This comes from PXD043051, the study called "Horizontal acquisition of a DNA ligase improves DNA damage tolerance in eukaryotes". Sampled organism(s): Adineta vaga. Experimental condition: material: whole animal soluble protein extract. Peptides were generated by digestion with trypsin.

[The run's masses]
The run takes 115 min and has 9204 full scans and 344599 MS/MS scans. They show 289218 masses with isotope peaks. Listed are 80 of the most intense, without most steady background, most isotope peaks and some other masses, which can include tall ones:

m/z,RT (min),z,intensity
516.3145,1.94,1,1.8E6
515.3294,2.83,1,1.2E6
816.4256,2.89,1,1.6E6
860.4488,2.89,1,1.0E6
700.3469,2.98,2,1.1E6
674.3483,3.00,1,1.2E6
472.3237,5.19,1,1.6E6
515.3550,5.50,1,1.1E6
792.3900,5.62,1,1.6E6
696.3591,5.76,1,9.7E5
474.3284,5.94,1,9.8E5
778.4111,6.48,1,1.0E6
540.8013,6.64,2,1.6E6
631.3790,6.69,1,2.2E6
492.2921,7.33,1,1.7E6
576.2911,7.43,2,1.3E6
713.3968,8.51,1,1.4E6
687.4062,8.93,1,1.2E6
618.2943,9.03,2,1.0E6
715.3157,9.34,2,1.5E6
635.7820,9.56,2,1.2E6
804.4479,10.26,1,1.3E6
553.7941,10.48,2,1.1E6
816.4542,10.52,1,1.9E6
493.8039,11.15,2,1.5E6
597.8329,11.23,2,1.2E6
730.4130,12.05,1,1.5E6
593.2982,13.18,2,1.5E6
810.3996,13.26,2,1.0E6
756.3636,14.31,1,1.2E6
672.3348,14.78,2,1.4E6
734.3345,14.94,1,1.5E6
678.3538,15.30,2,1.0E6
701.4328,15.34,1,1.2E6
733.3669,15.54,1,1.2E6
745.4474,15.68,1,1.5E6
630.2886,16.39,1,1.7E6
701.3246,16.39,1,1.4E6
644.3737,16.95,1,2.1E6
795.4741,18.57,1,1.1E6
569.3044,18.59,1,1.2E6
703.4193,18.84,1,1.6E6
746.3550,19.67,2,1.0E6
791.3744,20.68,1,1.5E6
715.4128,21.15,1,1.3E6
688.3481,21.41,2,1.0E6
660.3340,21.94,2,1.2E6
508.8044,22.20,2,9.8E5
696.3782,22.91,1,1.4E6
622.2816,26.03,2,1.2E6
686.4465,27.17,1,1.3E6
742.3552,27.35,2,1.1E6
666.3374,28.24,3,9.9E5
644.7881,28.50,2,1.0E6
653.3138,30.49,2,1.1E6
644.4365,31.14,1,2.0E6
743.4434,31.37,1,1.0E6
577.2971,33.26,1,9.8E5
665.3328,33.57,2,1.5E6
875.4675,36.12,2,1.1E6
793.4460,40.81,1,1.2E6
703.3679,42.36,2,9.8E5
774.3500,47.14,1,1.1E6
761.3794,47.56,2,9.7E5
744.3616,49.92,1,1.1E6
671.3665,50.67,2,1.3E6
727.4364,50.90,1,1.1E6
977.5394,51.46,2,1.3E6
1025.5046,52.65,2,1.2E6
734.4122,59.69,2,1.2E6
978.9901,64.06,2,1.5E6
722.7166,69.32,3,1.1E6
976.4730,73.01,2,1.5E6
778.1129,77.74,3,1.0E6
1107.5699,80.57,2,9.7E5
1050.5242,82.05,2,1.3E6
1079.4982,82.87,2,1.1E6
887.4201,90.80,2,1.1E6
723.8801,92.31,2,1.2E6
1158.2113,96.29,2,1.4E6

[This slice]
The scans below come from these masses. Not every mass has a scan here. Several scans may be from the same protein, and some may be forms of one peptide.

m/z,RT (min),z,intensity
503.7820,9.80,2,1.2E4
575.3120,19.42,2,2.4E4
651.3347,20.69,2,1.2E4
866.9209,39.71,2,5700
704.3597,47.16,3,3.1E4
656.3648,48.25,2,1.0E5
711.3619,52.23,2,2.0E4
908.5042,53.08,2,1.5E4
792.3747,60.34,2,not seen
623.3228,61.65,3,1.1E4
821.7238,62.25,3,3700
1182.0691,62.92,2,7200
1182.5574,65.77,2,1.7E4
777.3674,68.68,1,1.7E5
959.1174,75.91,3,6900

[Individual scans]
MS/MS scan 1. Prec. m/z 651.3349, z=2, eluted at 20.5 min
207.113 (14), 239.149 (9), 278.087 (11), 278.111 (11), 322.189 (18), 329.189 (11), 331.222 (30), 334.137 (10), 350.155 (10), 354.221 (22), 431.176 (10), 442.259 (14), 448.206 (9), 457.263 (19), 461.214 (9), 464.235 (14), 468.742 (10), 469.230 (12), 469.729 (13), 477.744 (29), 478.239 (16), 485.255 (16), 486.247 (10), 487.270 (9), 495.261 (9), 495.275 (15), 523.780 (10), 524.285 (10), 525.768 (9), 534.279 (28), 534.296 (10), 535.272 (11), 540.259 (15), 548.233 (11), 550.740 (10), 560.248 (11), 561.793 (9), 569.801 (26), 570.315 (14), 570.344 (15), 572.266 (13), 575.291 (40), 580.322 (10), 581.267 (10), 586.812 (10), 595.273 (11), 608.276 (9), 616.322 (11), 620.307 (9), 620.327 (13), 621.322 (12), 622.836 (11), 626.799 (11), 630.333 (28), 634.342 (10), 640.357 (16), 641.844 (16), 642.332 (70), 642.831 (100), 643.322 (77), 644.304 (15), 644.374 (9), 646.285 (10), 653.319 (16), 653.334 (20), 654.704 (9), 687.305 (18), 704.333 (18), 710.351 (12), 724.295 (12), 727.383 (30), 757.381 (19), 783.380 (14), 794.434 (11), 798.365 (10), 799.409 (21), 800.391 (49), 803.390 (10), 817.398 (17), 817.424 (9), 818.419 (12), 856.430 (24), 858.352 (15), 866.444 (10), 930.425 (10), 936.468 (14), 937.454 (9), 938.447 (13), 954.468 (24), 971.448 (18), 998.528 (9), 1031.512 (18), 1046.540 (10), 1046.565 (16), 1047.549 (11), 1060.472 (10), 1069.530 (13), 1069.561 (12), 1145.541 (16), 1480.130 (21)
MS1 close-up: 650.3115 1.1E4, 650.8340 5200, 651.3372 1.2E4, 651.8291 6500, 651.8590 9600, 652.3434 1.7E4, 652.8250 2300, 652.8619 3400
Fragment annotation: 642.831 is precursor-17(2+); 642.332 is precursor-18(2+); 800.391 is y6-17; 575.291 is y4; 331.222 is y2; 727.383 is b6; 477.744 is y7(2+); 534.279 is y8(2+); 569.801 is y9(2+); 954.468 is y7; 799.409 is y6-18; 704.333 is y5; 687.305 is y5-17; 322.189 is int(ALH); 971.448 is b8; 485.255 is b4; 936.468 is y7-18; 207.113 is a2; 442.259 is y3-18; 469.729 is y7-17(2+) 13C; 469.230 is y7-17(2+); 580.322 is b5-18; 468.742 is y7-18(2+); 937.454 is y7-17; 817.424 is y6; 525.768 is y8-17(2+)
ID: YALHLEDERR [almost certain, 98%]
Protein: Uncharacterized protein (EDS130_LOCUS23628, A0A814UBH4, Adineta ricciae)

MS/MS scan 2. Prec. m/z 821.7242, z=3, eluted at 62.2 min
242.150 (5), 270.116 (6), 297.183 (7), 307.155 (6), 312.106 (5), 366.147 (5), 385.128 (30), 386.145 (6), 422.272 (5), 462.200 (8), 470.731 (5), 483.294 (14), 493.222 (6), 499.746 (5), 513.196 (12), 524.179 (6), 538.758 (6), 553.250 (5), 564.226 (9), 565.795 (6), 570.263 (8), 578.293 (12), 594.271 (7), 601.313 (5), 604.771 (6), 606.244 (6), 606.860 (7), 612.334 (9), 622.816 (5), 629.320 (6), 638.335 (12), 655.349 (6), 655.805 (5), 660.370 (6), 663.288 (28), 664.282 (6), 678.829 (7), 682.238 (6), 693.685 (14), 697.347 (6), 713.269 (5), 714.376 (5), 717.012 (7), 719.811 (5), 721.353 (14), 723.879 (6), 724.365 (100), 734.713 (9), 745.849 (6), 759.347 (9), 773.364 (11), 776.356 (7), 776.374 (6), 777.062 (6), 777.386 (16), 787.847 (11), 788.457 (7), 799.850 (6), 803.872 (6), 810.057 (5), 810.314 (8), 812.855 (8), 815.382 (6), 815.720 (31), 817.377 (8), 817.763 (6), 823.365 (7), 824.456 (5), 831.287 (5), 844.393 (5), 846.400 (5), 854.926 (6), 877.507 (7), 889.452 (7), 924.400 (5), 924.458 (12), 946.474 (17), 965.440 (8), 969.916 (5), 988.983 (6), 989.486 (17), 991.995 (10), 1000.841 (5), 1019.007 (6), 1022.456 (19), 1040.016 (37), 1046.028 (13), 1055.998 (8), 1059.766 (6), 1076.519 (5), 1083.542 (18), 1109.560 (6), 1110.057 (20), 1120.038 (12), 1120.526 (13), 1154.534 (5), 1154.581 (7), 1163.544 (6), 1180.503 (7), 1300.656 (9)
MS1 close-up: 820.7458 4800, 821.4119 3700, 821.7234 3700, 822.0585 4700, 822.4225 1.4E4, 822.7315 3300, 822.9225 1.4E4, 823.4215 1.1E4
Fragment annotation: none
ID: not identified

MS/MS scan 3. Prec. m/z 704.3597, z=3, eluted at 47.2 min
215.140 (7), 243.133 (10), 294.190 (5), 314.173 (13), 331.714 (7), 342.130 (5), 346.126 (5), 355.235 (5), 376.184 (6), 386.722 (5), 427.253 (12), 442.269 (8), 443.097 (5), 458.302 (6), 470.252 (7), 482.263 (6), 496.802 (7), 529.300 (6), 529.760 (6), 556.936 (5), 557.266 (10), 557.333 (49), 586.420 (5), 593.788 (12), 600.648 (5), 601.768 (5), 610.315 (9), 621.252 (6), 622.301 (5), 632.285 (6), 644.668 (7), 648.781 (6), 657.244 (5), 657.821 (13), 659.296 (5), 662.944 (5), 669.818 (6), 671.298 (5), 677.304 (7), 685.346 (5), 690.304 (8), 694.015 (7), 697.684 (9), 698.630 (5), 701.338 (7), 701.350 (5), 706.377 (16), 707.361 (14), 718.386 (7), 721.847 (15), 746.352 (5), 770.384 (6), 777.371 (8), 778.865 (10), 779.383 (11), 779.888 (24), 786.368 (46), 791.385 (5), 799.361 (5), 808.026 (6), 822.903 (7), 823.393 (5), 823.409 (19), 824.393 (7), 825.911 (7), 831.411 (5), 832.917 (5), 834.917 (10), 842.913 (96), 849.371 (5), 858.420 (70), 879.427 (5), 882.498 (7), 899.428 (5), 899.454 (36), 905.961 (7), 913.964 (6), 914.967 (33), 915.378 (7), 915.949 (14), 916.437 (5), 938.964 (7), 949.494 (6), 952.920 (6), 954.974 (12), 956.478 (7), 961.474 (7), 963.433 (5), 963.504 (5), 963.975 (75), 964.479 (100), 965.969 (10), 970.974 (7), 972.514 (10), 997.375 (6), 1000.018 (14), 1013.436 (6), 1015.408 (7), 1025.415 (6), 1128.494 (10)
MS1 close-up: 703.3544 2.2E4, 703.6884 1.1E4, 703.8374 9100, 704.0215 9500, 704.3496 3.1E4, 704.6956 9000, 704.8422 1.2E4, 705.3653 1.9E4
Fragment annotation: 964.479 is y16(2+) 13C; 842.913 is y14(2+); 963.975 is y16(2+); 557.333 is y5; 786.368 is y13(2+); 899.454 is y15(2+); 721.847 is y12(2+); 657.821 is y11(2+); 314.173 is b3; 593.788 is y10(2+); 954.974 is y16-18(2+); 427.253 is b4; 777.371 is y13-18(2+); 442.269 is y4-18; 938.964 is b16-17(2+); 1013.436 is y9-17; 342.130 is int(DPE)
ID: ALEILEQQRDENDPEIAK [highly likely, 90%]
Protein: Uncharacterized protein (EDS130_LOCUS23628, A0A814UBH4, Adineta ricciae)

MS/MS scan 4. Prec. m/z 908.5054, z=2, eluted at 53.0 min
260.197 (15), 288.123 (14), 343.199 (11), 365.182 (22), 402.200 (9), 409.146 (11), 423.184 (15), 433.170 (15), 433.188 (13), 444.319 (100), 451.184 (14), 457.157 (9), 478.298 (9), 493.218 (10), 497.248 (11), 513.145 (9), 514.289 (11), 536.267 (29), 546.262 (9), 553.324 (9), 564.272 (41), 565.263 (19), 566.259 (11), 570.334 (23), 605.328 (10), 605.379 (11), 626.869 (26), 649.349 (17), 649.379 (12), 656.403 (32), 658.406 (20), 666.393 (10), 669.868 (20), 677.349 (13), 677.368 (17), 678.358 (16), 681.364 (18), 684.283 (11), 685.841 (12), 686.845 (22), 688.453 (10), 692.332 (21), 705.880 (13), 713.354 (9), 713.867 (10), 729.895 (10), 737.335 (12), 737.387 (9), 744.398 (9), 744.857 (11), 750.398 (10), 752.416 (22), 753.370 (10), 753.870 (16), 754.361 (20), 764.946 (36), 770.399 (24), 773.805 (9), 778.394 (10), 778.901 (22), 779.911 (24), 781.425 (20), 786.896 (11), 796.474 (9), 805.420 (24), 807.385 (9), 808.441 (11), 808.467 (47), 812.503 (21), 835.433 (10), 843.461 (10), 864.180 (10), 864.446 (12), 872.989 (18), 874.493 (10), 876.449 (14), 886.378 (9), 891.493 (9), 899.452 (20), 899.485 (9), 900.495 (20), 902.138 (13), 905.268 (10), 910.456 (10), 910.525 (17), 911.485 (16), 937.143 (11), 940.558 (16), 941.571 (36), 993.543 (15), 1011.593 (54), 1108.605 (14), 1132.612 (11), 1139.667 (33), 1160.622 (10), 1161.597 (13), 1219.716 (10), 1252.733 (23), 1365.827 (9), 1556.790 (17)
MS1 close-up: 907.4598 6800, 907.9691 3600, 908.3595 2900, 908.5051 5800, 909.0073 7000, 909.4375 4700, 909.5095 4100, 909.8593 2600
Fragment annotation: 444.319 is y4; 1011.593 is y9; 808.467 is y14(2+); 564.272 is b5; 764.946 is y13(2+); 1139.667 is y10; 656.403 is y6; 626.869 is y11(2+); 770.399 is b14-17(2+); 805.420 is b7; 1252.733 is y11; 570.334 is y10(2+); 686.845 is b12(2+); 778.901 is b14(2+); 812.503 is y7; 872.989 is y15(2+); 1556.790 is b14; 940.558 is y8; 260.197 is y2; 433.170 is b4-18; 288.123 is b3; 876.449 is b8; 451.184 is b4; 677.349 is b6; 497.248 is int(QRPD); 1132.612 is a10; 835.433 is b15(2+); 1160.622 is b10; 1365.827 is y12; 546.262 is b5-18; 899.485 is precursor-18(2+)
ID: AESYLLQAQRPDLAIK [almost certain, 99%]
Protein: a variant or close relative of Uncharacterized protein (EDS130_LOCUS23628, A0A814UBH4, Adineta ricciae)

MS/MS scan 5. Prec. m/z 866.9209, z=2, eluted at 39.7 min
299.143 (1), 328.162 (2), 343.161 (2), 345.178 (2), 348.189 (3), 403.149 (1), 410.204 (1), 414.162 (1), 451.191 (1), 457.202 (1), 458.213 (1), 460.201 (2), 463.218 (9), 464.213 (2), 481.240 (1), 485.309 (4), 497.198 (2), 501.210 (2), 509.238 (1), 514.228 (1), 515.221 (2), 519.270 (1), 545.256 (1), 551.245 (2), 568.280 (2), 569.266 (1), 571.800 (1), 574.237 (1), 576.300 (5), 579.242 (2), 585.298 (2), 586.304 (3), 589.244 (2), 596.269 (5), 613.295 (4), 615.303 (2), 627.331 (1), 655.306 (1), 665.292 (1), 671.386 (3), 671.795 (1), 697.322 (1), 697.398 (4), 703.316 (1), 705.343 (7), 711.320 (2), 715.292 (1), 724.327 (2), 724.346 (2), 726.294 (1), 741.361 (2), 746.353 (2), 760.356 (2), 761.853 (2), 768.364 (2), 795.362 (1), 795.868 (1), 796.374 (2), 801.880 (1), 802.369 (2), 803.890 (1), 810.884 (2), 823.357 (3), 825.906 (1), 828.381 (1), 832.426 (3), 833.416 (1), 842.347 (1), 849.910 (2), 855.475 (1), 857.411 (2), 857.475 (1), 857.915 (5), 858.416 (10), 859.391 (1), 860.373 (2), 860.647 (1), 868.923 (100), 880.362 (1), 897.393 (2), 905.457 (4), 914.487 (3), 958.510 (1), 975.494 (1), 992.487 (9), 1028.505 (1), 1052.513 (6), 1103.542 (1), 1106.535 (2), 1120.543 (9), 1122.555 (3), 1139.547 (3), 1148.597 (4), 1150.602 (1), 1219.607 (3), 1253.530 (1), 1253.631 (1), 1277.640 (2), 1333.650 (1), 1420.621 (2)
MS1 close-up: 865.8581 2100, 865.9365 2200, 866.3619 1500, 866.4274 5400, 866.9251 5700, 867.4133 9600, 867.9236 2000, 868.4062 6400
Fragment annotation: 858.416 is precursor-17(2+); 992.487 is y9; 463.218 is y4; 1120.543 is y10; 705.343 is y6; 857.915 is precursor-18(2+); 596.269 is b6-17; 576.300 is y5; 613.295 is b6; 905.457 is y8; 348.189 is y3; 1219.607 is y11; 1139.547 is b11-18; 497.198 is b5-17; 741.361 is b7; 585.298 is a6; 343.161 is b3; 724.327 is b7-17; 897.393 is b9-18; 514.228 is b5; 457.202 is b4; 1103.542 is y10-17; 1028.505 is b10; 801.880 is y15-17(2+); 828.381 is b8
ID: LNDNGVQSSIELDSNK [almost certain, 99%]
Protein: Uncharacterized protein (EDS130_LOCUS23628, A0A814UBH4, Adineta ricciae)

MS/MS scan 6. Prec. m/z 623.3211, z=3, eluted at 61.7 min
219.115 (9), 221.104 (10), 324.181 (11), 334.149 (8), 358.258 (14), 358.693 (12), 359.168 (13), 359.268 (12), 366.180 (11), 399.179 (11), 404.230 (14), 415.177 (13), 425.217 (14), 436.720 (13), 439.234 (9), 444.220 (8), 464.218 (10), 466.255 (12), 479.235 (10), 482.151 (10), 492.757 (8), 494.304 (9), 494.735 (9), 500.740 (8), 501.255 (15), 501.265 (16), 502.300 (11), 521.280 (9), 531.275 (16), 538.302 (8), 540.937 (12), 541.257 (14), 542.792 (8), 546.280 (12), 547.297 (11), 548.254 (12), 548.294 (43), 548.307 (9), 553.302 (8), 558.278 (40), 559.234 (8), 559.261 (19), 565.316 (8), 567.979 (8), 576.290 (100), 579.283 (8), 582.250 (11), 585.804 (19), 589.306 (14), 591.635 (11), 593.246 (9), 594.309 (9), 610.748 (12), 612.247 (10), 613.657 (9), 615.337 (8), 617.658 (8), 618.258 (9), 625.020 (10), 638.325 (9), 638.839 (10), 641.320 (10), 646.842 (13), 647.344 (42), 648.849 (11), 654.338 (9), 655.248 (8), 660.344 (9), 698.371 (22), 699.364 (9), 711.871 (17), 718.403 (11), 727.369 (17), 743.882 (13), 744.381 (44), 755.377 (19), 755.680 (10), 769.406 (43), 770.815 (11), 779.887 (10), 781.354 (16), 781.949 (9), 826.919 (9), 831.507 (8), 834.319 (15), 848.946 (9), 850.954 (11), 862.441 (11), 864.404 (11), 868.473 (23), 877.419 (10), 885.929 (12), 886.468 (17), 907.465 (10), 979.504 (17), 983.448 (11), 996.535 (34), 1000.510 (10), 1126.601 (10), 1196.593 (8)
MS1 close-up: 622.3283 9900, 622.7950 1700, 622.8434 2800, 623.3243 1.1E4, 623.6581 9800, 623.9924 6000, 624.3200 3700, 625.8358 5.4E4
Fragment annotation: 576.290 is b6; 744.381 is b8; 769.406 is y6; 548.294 is a6; 558.278 is b6-18; 996.535 is y8; 868.473 is y7; 698.371 is y5; 585.804 is b12(2+); 559.261 is b6-17; 979.504 is y8-17; 425.217 is int(PAQQ); 404.230 is y3; 646.842 is y11(2+); 436.720 is b9(2+); 366.180 is int(AFF); 1000.510 is b10; 638.325 is y11-17(2+); 617.658 is precursor-17(3+)
ID: QHGGPVPAQQVAFFWAK [highly likely, 90%]
Protein: a variant or close relative of Uncharacterized protein (EDS130_LOCUS23628, A0A814UBH4, Adineta ricciae)

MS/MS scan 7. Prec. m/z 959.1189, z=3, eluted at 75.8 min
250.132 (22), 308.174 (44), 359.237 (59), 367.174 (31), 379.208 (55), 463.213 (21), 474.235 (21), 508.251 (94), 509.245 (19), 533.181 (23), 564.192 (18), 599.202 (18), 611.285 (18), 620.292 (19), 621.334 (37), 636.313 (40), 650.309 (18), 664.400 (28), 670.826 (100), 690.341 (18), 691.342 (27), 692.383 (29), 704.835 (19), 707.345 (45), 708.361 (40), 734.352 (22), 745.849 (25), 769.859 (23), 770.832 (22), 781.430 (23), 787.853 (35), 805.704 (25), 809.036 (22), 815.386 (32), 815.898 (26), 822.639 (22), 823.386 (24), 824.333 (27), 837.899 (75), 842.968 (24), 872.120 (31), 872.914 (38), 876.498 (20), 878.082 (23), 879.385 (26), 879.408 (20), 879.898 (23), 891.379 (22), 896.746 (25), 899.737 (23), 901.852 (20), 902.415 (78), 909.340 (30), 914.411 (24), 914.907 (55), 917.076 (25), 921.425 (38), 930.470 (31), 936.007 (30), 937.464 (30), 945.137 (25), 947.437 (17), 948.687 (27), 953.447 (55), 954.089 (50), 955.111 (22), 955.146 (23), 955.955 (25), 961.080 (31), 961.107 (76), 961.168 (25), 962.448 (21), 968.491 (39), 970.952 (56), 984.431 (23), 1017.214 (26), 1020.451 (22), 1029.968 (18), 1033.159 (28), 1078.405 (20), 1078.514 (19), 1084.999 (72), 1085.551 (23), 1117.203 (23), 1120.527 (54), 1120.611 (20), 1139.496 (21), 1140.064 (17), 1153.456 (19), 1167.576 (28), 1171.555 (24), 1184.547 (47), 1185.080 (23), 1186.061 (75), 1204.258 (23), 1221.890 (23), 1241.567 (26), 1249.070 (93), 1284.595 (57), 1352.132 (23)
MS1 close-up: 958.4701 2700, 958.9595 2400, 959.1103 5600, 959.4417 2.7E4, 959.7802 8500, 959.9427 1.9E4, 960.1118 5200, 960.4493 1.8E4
Fragment annotation: 508.251 is b5; 1249.070 is y21(2+); 902.415 is y23(3+); 1084.999 is y18(2+); 359.237 is y3; 1284.595 is y22(2+); 970.952 is y16(2+); 379.208 is b4; 953.447 is precursor-17(3+); 1120.527 is y19(2+); 1184.547 is y20(2+); 707.345 is b7; 308.174 is b3; 636.313 is b6; 968.491 is y8; 921.425 is y24(3+); 872.914 is b16(2+); 621.334 is y5; 692.383 is y6; 914.411 is y15(2+); 734.352 is y12(2+); 962.448 is y16-17(2+); 704.835 is b13(2+)
ID: LGHAEQALDLAC(+57.02)EQHAYEFAFDIAR [almost certain, 99%]
Protein: Uncharacterized protein (EDS130_LOCUS23628, A0A814UBH4, Adineta ricciae)

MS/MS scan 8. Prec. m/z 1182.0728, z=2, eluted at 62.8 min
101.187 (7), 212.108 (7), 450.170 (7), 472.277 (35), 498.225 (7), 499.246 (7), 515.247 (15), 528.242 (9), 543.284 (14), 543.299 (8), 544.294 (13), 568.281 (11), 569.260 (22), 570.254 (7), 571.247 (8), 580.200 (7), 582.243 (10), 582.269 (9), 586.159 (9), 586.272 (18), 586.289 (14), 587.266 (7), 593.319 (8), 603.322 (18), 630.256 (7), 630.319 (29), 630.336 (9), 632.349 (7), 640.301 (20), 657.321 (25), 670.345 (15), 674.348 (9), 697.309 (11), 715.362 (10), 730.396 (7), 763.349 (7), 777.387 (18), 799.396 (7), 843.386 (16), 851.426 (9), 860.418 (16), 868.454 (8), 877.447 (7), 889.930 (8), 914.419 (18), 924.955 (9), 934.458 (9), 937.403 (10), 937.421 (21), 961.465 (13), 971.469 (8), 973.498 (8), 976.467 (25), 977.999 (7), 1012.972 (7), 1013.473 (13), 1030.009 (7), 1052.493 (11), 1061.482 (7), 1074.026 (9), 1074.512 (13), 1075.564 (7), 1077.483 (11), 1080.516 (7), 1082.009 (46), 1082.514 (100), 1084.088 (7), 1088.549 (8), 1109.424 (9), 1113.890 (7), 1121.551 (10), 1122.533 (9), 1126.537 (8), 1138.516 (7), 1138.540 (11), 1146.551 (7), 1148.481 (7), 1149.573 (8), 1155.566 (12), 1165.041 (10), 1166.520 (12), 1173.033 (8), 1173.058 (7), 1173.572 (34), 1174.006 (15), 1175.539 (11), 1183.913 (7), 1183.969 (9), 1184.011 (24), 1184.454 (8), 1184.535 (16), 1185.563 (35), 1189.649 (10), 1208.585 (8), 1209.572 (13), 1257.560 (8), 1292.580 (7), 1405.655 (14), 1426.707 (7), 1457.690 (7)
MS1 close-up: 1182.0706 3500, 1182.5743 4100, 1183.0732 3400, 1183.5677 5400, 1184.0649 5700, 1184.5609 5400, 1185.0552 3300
Fragment annotation: 1173.572 is precursor-17(2+); 630.319 is y6; 657.321 is b7; 569.260 is b6-17; 937.421 is y8; 640.301 is b7-17; 777.387 is y7; 914.419 is b10; 843.386 is b9; 515.247 is b5; 586.289 is b6; 543.284 is y5; 1155.566 is b12; 1138.540 is b12-17; 568.281 is b6-18; 697.309 is b8-17; 1052.493 is y21-18(2+); 1121.551 is y10; 924.955 is y18(2+); 1208.585 is y11; 1061.482 is y21(2+); 498.225 is b5-17; 1426.707 is b15; 1173.058 is precursor-18(2+)
ID: QISDAAAGEAQISAIC(+57.02)FSPNGQK [almost certain, 99%]
Protein: Uncharacterized protein (EDS130_LOCUS23628, A0A814UBH4, Adineta ricciae)

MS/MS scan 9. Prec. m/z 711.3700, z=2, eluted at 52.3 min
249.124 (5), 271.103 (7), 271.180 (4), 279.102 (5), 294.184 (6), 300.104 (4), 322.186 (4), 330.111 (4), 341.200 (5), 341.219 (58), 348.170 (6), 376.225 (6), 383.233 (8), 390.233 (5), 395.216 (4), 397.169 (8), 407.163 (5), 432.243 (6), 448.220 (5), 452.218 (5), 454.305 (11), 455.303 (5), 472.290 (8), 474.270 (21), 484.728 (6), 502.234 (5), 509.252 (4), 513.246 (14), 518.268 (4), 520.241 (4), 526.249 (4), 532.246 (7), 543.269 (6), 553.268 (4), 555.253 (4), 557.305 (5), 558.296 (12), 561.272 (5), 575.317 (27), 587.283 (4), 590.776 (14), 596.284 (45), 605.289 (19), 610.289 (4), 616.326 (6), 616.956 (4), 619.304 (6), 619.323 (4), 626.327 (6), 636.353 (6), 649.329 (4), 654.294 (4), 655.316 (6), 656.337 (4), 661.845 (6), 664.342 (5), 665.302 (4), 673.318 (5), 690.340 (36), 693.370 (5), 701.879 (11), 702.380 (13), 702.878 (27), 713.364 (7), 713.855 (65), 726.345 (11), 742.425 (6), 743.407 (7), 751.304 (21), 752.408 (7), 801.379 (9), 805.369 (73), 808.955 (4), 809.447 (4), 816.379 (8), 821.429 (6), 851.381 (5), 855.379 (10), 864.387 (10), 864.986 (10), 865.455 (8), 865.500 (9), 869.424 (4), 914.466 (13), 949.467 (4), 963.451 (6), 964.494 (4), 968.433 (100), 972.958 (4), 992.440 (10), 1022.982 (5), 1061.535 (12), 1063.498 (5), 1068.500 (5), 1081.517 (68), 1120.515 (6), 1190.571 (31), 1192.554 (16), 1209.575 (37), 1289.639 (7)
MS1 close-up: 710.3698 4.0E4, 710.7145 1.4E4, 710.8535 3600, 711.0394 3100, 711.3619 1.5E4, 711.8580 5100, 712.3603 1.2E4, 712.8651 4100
Fragment annotation: 968.433 is y8; 805.369 is y7; 1081.517 is y9; 341.219 is b3; 596.284 is y10-18(2+); 1209.575 is y10; 690.340 is y6; 575.317 is y5; 474.270 is y4; 605.289 is y10(2+); 1192.554 is y10-17; 558.296 is y5-17; 454.305 is b4; 484.728 is y8(2+); 661.845 is y11(2+); 1063.498 is y9-18; 557.305 is y5-18; 673.318 is y6-17; 271.180 is y2-17; 520.241 is int(QLYD)
ID: VIQLYDDTGELR [almost certain, 99%]
Protein: Uncharacterized protein (EDS130_LOCUS23628, A0A814UBH4, Adineta ricciae)

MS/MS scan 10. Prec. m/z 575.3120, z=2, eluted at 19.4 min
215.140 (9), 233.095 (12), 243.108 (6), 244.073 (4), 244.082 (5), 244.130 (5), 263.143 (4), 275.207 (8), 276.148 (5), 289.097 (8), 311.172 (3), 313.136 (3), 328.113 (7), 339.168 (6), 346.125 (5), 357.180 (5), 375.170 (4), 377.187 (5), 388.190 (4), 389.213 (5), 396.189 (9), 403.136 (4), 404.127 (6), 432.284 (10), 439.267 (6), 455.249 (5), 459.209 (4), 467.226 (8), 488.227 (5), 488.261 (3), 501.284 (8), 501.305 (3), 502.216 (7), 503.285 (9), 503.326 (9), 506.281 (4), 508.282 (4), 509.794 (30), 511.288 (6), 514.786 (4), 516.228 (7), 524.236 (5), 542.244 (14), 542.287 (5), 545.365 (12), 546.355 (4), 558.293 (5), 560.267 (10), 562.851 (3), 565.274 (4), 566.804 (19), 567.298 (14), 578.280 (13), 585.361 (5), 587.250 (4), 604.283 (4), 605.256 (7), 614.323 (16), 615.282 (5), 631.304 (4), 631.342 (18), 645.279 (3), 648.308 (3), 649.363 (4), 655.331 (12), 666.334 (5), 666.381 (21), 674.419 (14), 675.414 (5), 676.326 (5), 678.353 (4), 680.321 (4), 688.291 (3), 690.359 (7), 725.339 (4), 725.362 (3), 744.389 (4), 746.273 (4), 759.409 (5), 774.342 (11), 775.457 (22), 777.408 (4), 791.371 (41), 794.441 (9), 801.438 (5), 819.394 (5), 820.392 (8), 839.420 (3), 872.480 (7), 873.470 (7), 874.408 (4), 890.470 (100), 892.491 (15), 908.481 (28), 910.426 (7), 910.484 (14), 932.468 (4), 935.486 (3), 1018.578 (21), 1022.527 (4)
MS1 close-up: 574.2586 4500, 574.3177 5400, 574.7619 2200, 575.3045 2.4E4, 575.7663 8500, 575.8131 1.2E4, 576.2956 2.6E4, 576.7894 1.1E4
Fragment annotation: 890.470 is y8; 509.794 is y9(2+); 775.457 is y7; 1018.578 is y9; 566.804 is precursor-17(2+); 674.419 is y6; 545.365 is y5; 432.284 is y4; 501.284 is y9-17(2+); 328.113 is int(DTE-18); 873.470 is y8-17; 605.256 is b5; 872.480 is y8-18; 346.125 is int(DTE); 819.394 is b7; 587.250 is b5-18; 375.170 is b3; 932.468 is b8; 459.209 is int(DTEI)
ID: MKDTEITIAK [almost certain, 99%]
Protein: a variant or close relative of Uncharacterized protein (EDS130_LOCUS23628, A0A814UBH4, Adineta ricciae)

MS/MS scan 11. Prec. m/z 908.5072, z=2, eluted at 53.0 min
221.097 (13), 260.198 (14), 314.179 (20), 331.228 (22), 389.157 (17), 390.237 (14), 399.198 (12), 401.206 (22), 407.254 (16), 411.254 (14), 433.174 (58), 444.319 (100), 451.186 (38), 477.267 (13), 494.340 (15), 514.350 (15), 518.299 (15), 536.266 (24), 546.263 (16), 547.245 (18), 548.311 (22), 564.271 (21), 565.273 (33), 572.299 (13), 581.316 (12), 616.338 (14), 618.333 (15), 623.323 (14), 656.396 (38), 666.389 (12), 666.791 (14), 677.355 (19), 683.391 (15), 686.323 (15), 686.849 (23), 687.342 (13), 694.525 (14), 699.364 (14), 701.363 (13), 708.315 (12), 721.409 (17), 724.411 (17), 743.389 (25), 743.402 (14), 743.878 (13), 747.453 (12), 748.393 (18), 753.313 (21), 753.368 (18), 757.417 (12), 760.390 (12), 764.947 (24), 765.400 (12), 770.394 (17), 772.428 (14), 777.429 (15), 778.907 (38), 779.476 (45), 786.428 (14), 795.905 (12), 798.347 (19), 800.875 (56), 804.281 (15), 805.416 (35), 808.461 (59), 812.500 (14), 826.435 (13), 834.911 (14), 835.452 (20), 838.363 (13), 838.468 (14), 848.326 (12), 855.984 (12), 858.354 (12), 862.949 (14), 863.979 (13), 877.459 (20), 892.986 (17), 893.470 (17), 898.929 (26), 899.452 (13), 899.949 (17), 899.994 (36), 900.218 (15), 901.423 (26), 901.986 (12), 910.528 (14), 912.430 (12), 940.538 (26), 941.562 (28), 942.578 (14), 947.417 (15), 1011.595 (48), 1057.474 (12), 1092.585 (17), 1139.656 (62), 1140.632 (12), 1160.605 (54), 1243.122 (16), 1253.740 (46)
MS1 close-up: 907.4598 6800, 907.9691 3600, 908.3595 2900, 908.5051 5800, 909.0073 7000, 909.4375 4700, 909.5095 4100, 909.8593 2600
Same precursor as scan 4 and at about the same time. Shared peaks include that scan's y2, y4, y6, y7, y9, y10, y13(2+) and y14(2+).
Fragment annotation: 444.319 is y4; 1139.656 is y10; 808.461 is y14(2+); 433.174 is b4-18; 1160.605 is b10; 1011.595 is y9; 656.396 is y6; 451.186 is b4; 778.907 is b14(2+); 899.994 is precursor-17(2+); 805.416 is b7; 743.389 is b13(2+); 764.947 is y13(2+); 686.849 is b12(2+); 564.271 is b5; 835.452 is b15(2+); 677.355 is b6; 770.394 is b14-17(2+); 546.263 is b5-18; 518.299 is int(YLLQ); 812.500 is y7; 390.237 is int(YLL); 260.198 is y2; 572.299 is b10-17(2+); 863.979 is y15-18(2+); 826.435 is b15-18(2+)
ID: AESYLLQAQRPDLAIK [almost certain, 99%]
Protein: a variant or close relative of Uncharacterized protein (EDS130_LOCUS23628, A0A814UBH4, Adineta ricciae)

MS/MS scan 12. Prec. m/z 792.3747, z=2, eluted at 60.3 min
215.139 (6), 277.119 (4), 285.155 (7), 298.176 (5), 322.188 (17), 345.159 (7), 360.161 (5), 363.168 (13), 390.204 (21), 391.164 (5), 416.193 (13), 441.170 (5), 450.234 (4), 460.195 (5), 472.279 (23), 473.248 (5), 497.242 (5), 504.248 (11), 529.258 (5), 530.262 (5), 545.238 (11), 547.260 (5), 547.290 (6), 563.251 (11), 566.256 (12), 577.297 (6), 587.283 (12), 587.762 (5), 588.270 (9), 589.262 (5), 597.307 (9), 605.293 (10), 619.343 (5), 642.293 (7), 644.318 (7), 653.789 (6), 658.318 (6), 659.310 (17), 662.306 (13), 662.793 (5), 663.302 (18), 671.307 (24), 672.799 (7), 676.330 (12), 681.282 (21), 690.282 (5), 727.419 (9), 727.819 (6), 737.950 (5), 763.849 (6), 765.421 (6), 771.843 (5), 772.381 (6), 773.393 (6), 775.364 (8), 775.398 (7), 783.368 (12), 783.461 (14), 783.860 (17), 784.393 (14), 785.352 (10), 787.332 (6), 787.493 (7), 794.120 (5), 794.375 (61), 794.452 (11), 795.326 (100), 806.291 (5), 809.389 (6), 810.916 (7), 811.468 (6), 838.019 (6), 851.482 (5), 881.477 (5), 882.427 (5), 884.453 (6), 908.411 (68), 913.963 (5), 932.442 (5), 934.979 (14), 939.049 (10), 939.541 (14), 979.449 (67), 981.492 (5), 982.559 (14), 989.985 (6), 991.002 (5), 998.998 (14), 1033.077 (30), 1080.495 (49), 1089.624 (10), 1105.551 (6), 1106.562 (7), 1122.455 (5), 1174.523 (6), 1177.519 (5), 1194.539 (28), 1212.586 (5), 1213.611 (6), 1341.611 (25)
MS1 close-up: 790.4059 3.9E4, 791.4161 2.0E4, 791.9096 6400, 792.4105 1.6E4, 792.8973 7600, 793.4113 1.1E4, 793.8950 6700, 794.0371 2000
Fragment annotation: 795.326 is y6; 908.411 is y7; 979.449 is y8; 1080.495 is y9; 1194.539 is y10; 1341.611 is y11; 671.307 is y11(2+); 681.282 is y5; 390.204 is b3; 659.310 is b6-17; 783.860 is precursor-17(2+); 322.188 is y2; 363.168 is int(FNT); 662.306 is y11-18(2+); 587.283 is b5-18; 783.368 is precursor-18(2+); 676.330 is b6; 566.256 is y4; 504.248 is b4; 605.293 is b5; 588.270 is b5-17; 658.318 is b6-18; 215.139 is a2; 577.297 is a5; 772.381 is b7-17; 1177.519 is y10-17; 391.164 is int(EFN); 662.793 is y11-17(2+); 589.262 is y10-17(2+); 277.119 is int(EF)
ID: IEFNTAINDEDFR [almost certain, 99%]
Protein: Uncharacterized protein (EDS130_LOCUS23628, A0A814UBH4, Adineta ricciae)

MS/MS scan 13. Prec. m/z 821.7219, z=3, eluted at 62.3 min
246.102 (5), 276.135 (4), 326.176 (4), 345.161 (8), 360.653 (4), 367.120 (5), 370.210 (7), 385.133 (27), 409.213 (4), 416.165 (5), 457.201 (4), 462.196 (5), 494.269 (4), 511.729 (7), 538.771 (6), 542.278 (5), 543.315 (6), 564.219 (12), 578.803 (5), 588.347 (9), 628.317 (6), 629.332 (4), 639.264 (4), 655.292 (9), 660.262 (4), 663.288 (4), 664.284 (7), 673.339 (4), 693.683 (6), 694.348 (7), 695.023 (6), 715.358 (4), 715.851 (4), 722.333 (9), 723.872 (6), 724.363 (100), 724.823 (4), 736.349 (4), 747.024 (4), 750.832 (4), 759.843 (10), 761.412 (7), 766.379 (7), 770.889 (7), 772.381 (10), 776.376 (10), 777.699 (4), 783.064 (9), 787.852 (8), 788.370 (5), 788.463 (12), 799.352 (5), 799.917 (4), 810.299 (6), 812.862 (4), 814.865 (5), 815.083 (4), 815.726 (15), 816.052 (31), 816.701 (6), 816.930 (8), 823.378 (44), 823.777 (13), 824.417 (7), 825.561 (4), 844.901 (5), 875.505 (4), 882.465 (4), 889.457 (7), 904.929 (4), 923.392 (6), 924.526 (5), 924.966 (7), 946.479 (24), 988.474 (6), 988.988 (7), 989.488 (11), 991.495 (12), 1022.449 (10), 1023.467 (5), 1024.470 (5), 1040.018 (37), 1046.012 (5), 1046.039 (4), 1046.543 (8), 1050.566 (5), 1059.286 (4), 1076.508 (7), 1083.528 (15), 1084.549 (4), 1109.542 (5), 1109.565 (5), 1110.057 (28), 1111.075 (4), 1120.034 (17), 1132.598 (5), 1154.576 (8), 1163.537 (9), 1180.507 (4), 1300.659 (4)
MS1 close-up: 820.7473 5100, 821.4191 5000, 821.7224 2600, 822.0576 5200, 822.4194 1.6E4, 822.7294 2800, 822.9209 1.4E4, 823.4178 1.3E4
Fragment annotation: 1040.018 is y19(2+); 816.052 is precursor-17(3+); 385.133 is b3; 946.479 is y9; 1120.034 is y20(2+); 815.726 is precursor-18(3+); 1083.528 is y10; 564.219 is y5; 991.495 is y18(2+); 776.376 is y7; 655.292 is b11(2+); 1163.537 is y21(2+); 1154.576 is y11; 787.852 is b14(2+); 889.457 is y8; 693.683 is y19(3+); 367.120 is b3-18; 542.278 is y10(2+); 747.024 is y20(3+); 663.288 is y6
ID: HSC(+57.02)PPC(+71.04)ALVWSAHGILVGGC(+57.02)DR [about even, 60%]; or HSC(+57.02)PPC(+71.04)AVLWSAHGILVGGC(+57.02)DR [less likely, 10%]; or something else [less likely, 30%]
The order of two neighbouring residues is in doubt.
Protein: Uncharacterized protein (EDS130_LOCUS23628, A0A814UBH4, Adineta ricciae), if the peptide is right

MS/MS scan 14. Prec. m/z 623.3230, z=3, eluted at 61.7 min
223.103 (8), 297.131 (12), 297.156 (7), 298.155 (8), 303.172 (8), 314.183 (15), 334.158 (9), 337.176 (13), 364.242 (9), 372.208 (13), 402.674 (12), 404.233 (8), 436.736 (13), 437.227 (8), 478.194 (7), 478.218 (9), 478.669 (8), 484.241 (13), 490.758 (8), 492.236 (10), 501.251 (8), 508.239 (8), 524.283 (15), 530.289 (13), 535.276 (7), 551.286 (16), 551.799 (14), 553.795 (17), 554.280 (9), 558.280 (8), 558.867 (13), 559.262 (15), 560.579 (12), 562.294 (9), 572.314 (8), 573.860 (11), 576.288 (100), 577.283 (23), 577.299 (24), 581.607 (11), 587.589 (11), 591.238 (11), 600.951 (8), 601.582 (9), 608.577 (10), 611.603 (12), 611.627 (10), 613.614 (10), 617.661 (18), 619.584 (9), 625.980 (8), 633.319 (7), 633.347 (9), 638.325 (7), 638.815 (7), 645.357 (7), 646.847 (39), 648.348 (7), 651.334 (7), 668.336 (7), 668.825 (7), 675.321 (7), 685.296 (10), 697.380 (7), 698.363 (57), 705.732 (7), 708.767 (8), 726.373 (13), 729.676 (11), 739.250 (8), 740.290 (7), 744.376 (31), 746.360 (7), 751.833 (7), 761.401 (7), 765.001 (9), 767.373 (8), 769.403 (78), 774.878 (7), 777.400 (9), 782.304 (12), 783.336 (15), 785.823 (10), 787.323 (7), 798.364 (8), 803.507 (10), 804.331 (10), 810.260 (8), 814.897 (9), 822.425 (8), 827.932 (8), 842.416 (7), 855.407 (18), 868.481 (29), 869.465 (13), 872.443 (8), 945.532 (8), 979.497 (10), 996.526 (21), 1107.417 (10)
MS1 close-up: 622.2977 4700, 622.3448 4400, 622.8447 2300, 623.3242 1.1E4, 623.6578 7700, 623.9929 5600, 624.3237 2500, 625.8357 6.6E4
The same precursor as scan 6 and at about the same time. The peaks in common include scan 6's b6, b8, y3, y5, y6, y7, y8 and y11(2+).
Fragment annotation: 576.288 is b6; 769.403 is y6; 698.363 is y5; 646.847 is y11(2+); 744.376 is b8; 868.481 is y7; 577.299 is b12-17(2+); 996.526 is y8; 617.661 is precursor-17(3+); 855.407 is b9-17; 524.283 is int(PAQQV); 559.262 is b6-17; 337.176 is b7(2+); 726.373 is b8-18; 492.236 is b10-17(2+); 979.497 is y8-17; 334.158 is int(FW); 554.280 is y9-17(2+); 558.280 is b6-18; 872.443 is b9; 404.233 is y3; 297.156 is int(PAQ); 638.325 is y11-17(2+)
ID: QHGGPVPAQQVAFFWAK [almost certain, 99%]
Protein: a variant or close relative of Uncharacterized protein (EDS130_LOCUS23628, A0A814UBH4, Adineta ricciae)

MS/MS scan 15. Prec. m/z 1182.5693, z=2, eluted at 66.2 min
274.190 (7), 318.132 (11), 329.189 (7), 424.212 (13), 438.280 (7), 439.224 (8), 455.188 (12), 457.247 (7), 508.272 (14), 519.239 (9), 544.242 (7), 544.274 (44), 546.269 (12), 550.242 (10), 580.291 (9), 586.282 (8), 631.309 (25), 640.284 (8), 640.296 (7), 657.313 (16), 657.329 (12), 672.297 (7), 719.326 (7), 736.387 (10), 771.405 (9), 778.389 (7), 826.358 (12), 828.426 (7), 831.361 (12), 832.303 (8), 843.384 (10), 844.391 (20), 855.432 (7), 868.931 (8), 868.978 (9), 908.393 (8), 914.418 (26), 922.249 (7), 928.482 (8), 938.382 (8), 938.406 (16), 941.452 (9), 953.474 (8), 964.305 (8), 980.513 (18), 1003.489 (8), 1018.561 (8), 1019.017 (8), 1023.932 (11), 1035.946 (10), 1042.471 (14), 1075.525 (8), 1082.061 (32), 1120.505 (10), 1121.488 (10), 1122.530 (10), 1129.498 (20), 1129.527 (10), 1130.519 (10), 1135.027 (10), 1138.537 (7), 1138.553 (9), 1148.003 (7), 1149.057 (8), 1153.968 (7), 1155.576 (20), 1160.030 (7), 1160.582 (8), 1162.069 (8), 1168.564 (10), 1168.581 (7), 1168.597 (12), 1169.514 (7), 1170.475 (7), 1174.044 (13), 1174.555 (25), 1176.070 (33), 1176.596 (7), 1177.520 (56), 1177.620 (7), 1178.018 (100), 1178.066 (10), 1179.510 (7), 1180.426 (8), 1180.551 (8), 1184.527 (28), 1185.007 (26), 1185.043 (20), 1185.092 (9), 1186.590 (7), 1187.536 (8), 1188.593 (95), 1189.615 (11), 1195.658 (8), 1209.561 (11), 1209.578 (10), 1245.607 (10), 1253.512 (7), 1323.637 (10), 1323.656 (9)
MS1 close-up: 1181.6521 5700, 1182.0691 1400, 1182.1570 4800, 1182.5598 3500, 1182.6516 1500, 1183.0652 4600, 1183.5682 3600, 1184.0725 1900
Fragment annotation: none
ID: none found

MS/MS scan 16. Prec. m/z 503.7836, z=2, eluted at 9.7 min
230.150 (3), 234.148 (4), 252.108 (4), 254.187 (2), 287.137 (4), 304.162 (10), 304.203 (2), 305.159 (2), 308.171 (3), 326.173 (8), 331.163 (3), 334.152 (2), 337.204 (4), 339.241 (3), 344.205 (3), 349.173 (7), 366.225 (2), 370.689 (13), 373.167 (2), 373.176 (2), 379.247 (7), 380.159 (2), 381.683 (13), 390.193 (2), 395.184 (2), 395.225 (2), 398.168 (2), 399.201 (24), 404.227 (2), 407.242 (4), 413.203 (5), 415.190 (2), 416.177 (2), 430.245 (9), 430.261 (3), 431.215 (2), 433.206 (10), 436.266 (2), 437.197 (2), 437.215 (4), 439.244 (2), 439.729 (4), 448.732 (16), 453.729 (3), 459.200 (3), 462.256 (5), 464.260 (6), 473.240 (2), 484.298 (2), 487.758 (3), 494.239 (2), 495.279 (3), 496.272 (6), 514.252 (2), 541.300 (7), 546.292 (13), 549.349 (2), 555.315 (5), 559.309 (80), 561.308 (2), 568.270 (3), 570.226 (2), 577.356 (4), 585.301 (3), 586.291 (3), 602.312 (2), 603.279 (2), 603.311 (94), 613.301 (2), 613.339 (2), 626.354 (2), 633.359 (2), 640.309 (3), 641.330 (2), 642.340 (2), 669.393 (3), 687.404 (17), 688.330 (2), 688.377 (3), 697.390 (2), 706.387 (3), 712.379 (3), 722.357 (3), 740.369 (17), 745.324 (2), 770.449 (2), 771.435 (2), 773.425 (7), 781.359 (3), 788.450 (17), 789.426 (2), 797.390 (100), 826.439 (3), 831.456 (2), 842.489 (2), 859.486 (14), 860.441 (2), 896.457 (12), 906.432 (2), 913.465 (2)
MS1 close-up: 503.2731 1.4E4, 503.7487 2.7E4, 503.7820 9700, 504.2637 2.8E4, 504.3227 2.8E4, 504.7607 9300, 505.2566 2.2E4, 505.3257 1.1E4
Fragment annotation: 559.309 is y5; 687.404 is y6; 788.450 is y7; 859.486 is y8; 430.245 is y8(2+); 326.173 is int(PID); 541.300 is y5-18; 773.425 is b7; 349.173 is y3; 462.256 is y4; 413.203 is int(PIDS); 234.148 is y2; 331.163 is y3-18; 344.205 is y6(2+); 339.241 is int(KPI); 669.393 is y6-18; 770.449 is y7-18; 771.435 is y7-17; 860.441 is b8
ID: FATKPIDSK [almost certain, 99%]
Protein: Uncharacterized protein (EDS130_LOCUS23628, A0A814UBH4, Adineta ricciae)

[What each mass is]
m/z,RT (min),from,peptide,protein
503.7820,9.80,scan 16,FATKPIDSK,Uncharacterized protein (A0A814UBH4)
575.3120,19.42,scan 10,MKDTEITIAK,a variant or close relative of Uncharacterized protein (A0A814UBH4)
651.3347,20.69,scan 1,YALHLEDERR,Uncharacterized protein (A0A814UBH4)
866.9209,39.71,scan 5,LNDNGVQSSIELDSNK,Uncharacterized protein (A0A814UBH4)
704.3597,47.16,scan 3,ALEILEQQRDENDPEIAK,Uncharacterized protein (A0A814UBH4)
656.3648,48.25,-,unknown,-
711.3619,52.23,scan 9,VIQLYDDTGELR,Uncharacterized protein (A0A814UBH4)
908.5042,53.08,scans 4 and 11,AESYLLQAQRPDLAIK,a variant or close relative of Uncharacterized protein (A0A814UBH4)
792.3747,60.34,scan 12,IEFNTAINDEDFR,Uncharacterized protein (A0A814UBH4)
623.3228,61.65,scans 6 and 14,QHGGPVPAQQVAFFWAK,a variant or close relative of Uncharacterized protein (A0A814UBH4)
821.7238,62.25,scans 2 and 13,HSC(+57.02)PPC(+71.04)ALVWSAHGILVGGC(+57.02)DR (uncertain),"Uncharacterized protein (A0A814UBH4), if the peptide is right"
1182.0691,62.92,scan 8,QISDAAAGEAQISAIC(+57.02)FSPNGQK,Uncharacterized protein (A0A814UBH4)
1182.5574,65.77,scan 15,unknown,-
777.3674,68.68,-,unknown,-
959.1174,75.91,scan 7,LGHAEQALDLAC(+57.02)EQHAYEFAFDIAR,Uncharacterized protein (A0A814UBH4)

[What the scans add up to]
- Scans 1, 3, 4, 5, 6, 7, 8, 9, 10, 11, 12, 14 and 16: 11 peptides of Uncharacterized protein (EDS130_LOCUS23628, A0A814UBH4, Adineta ricciae) or of its close relatives. Scan 13 may belong here too.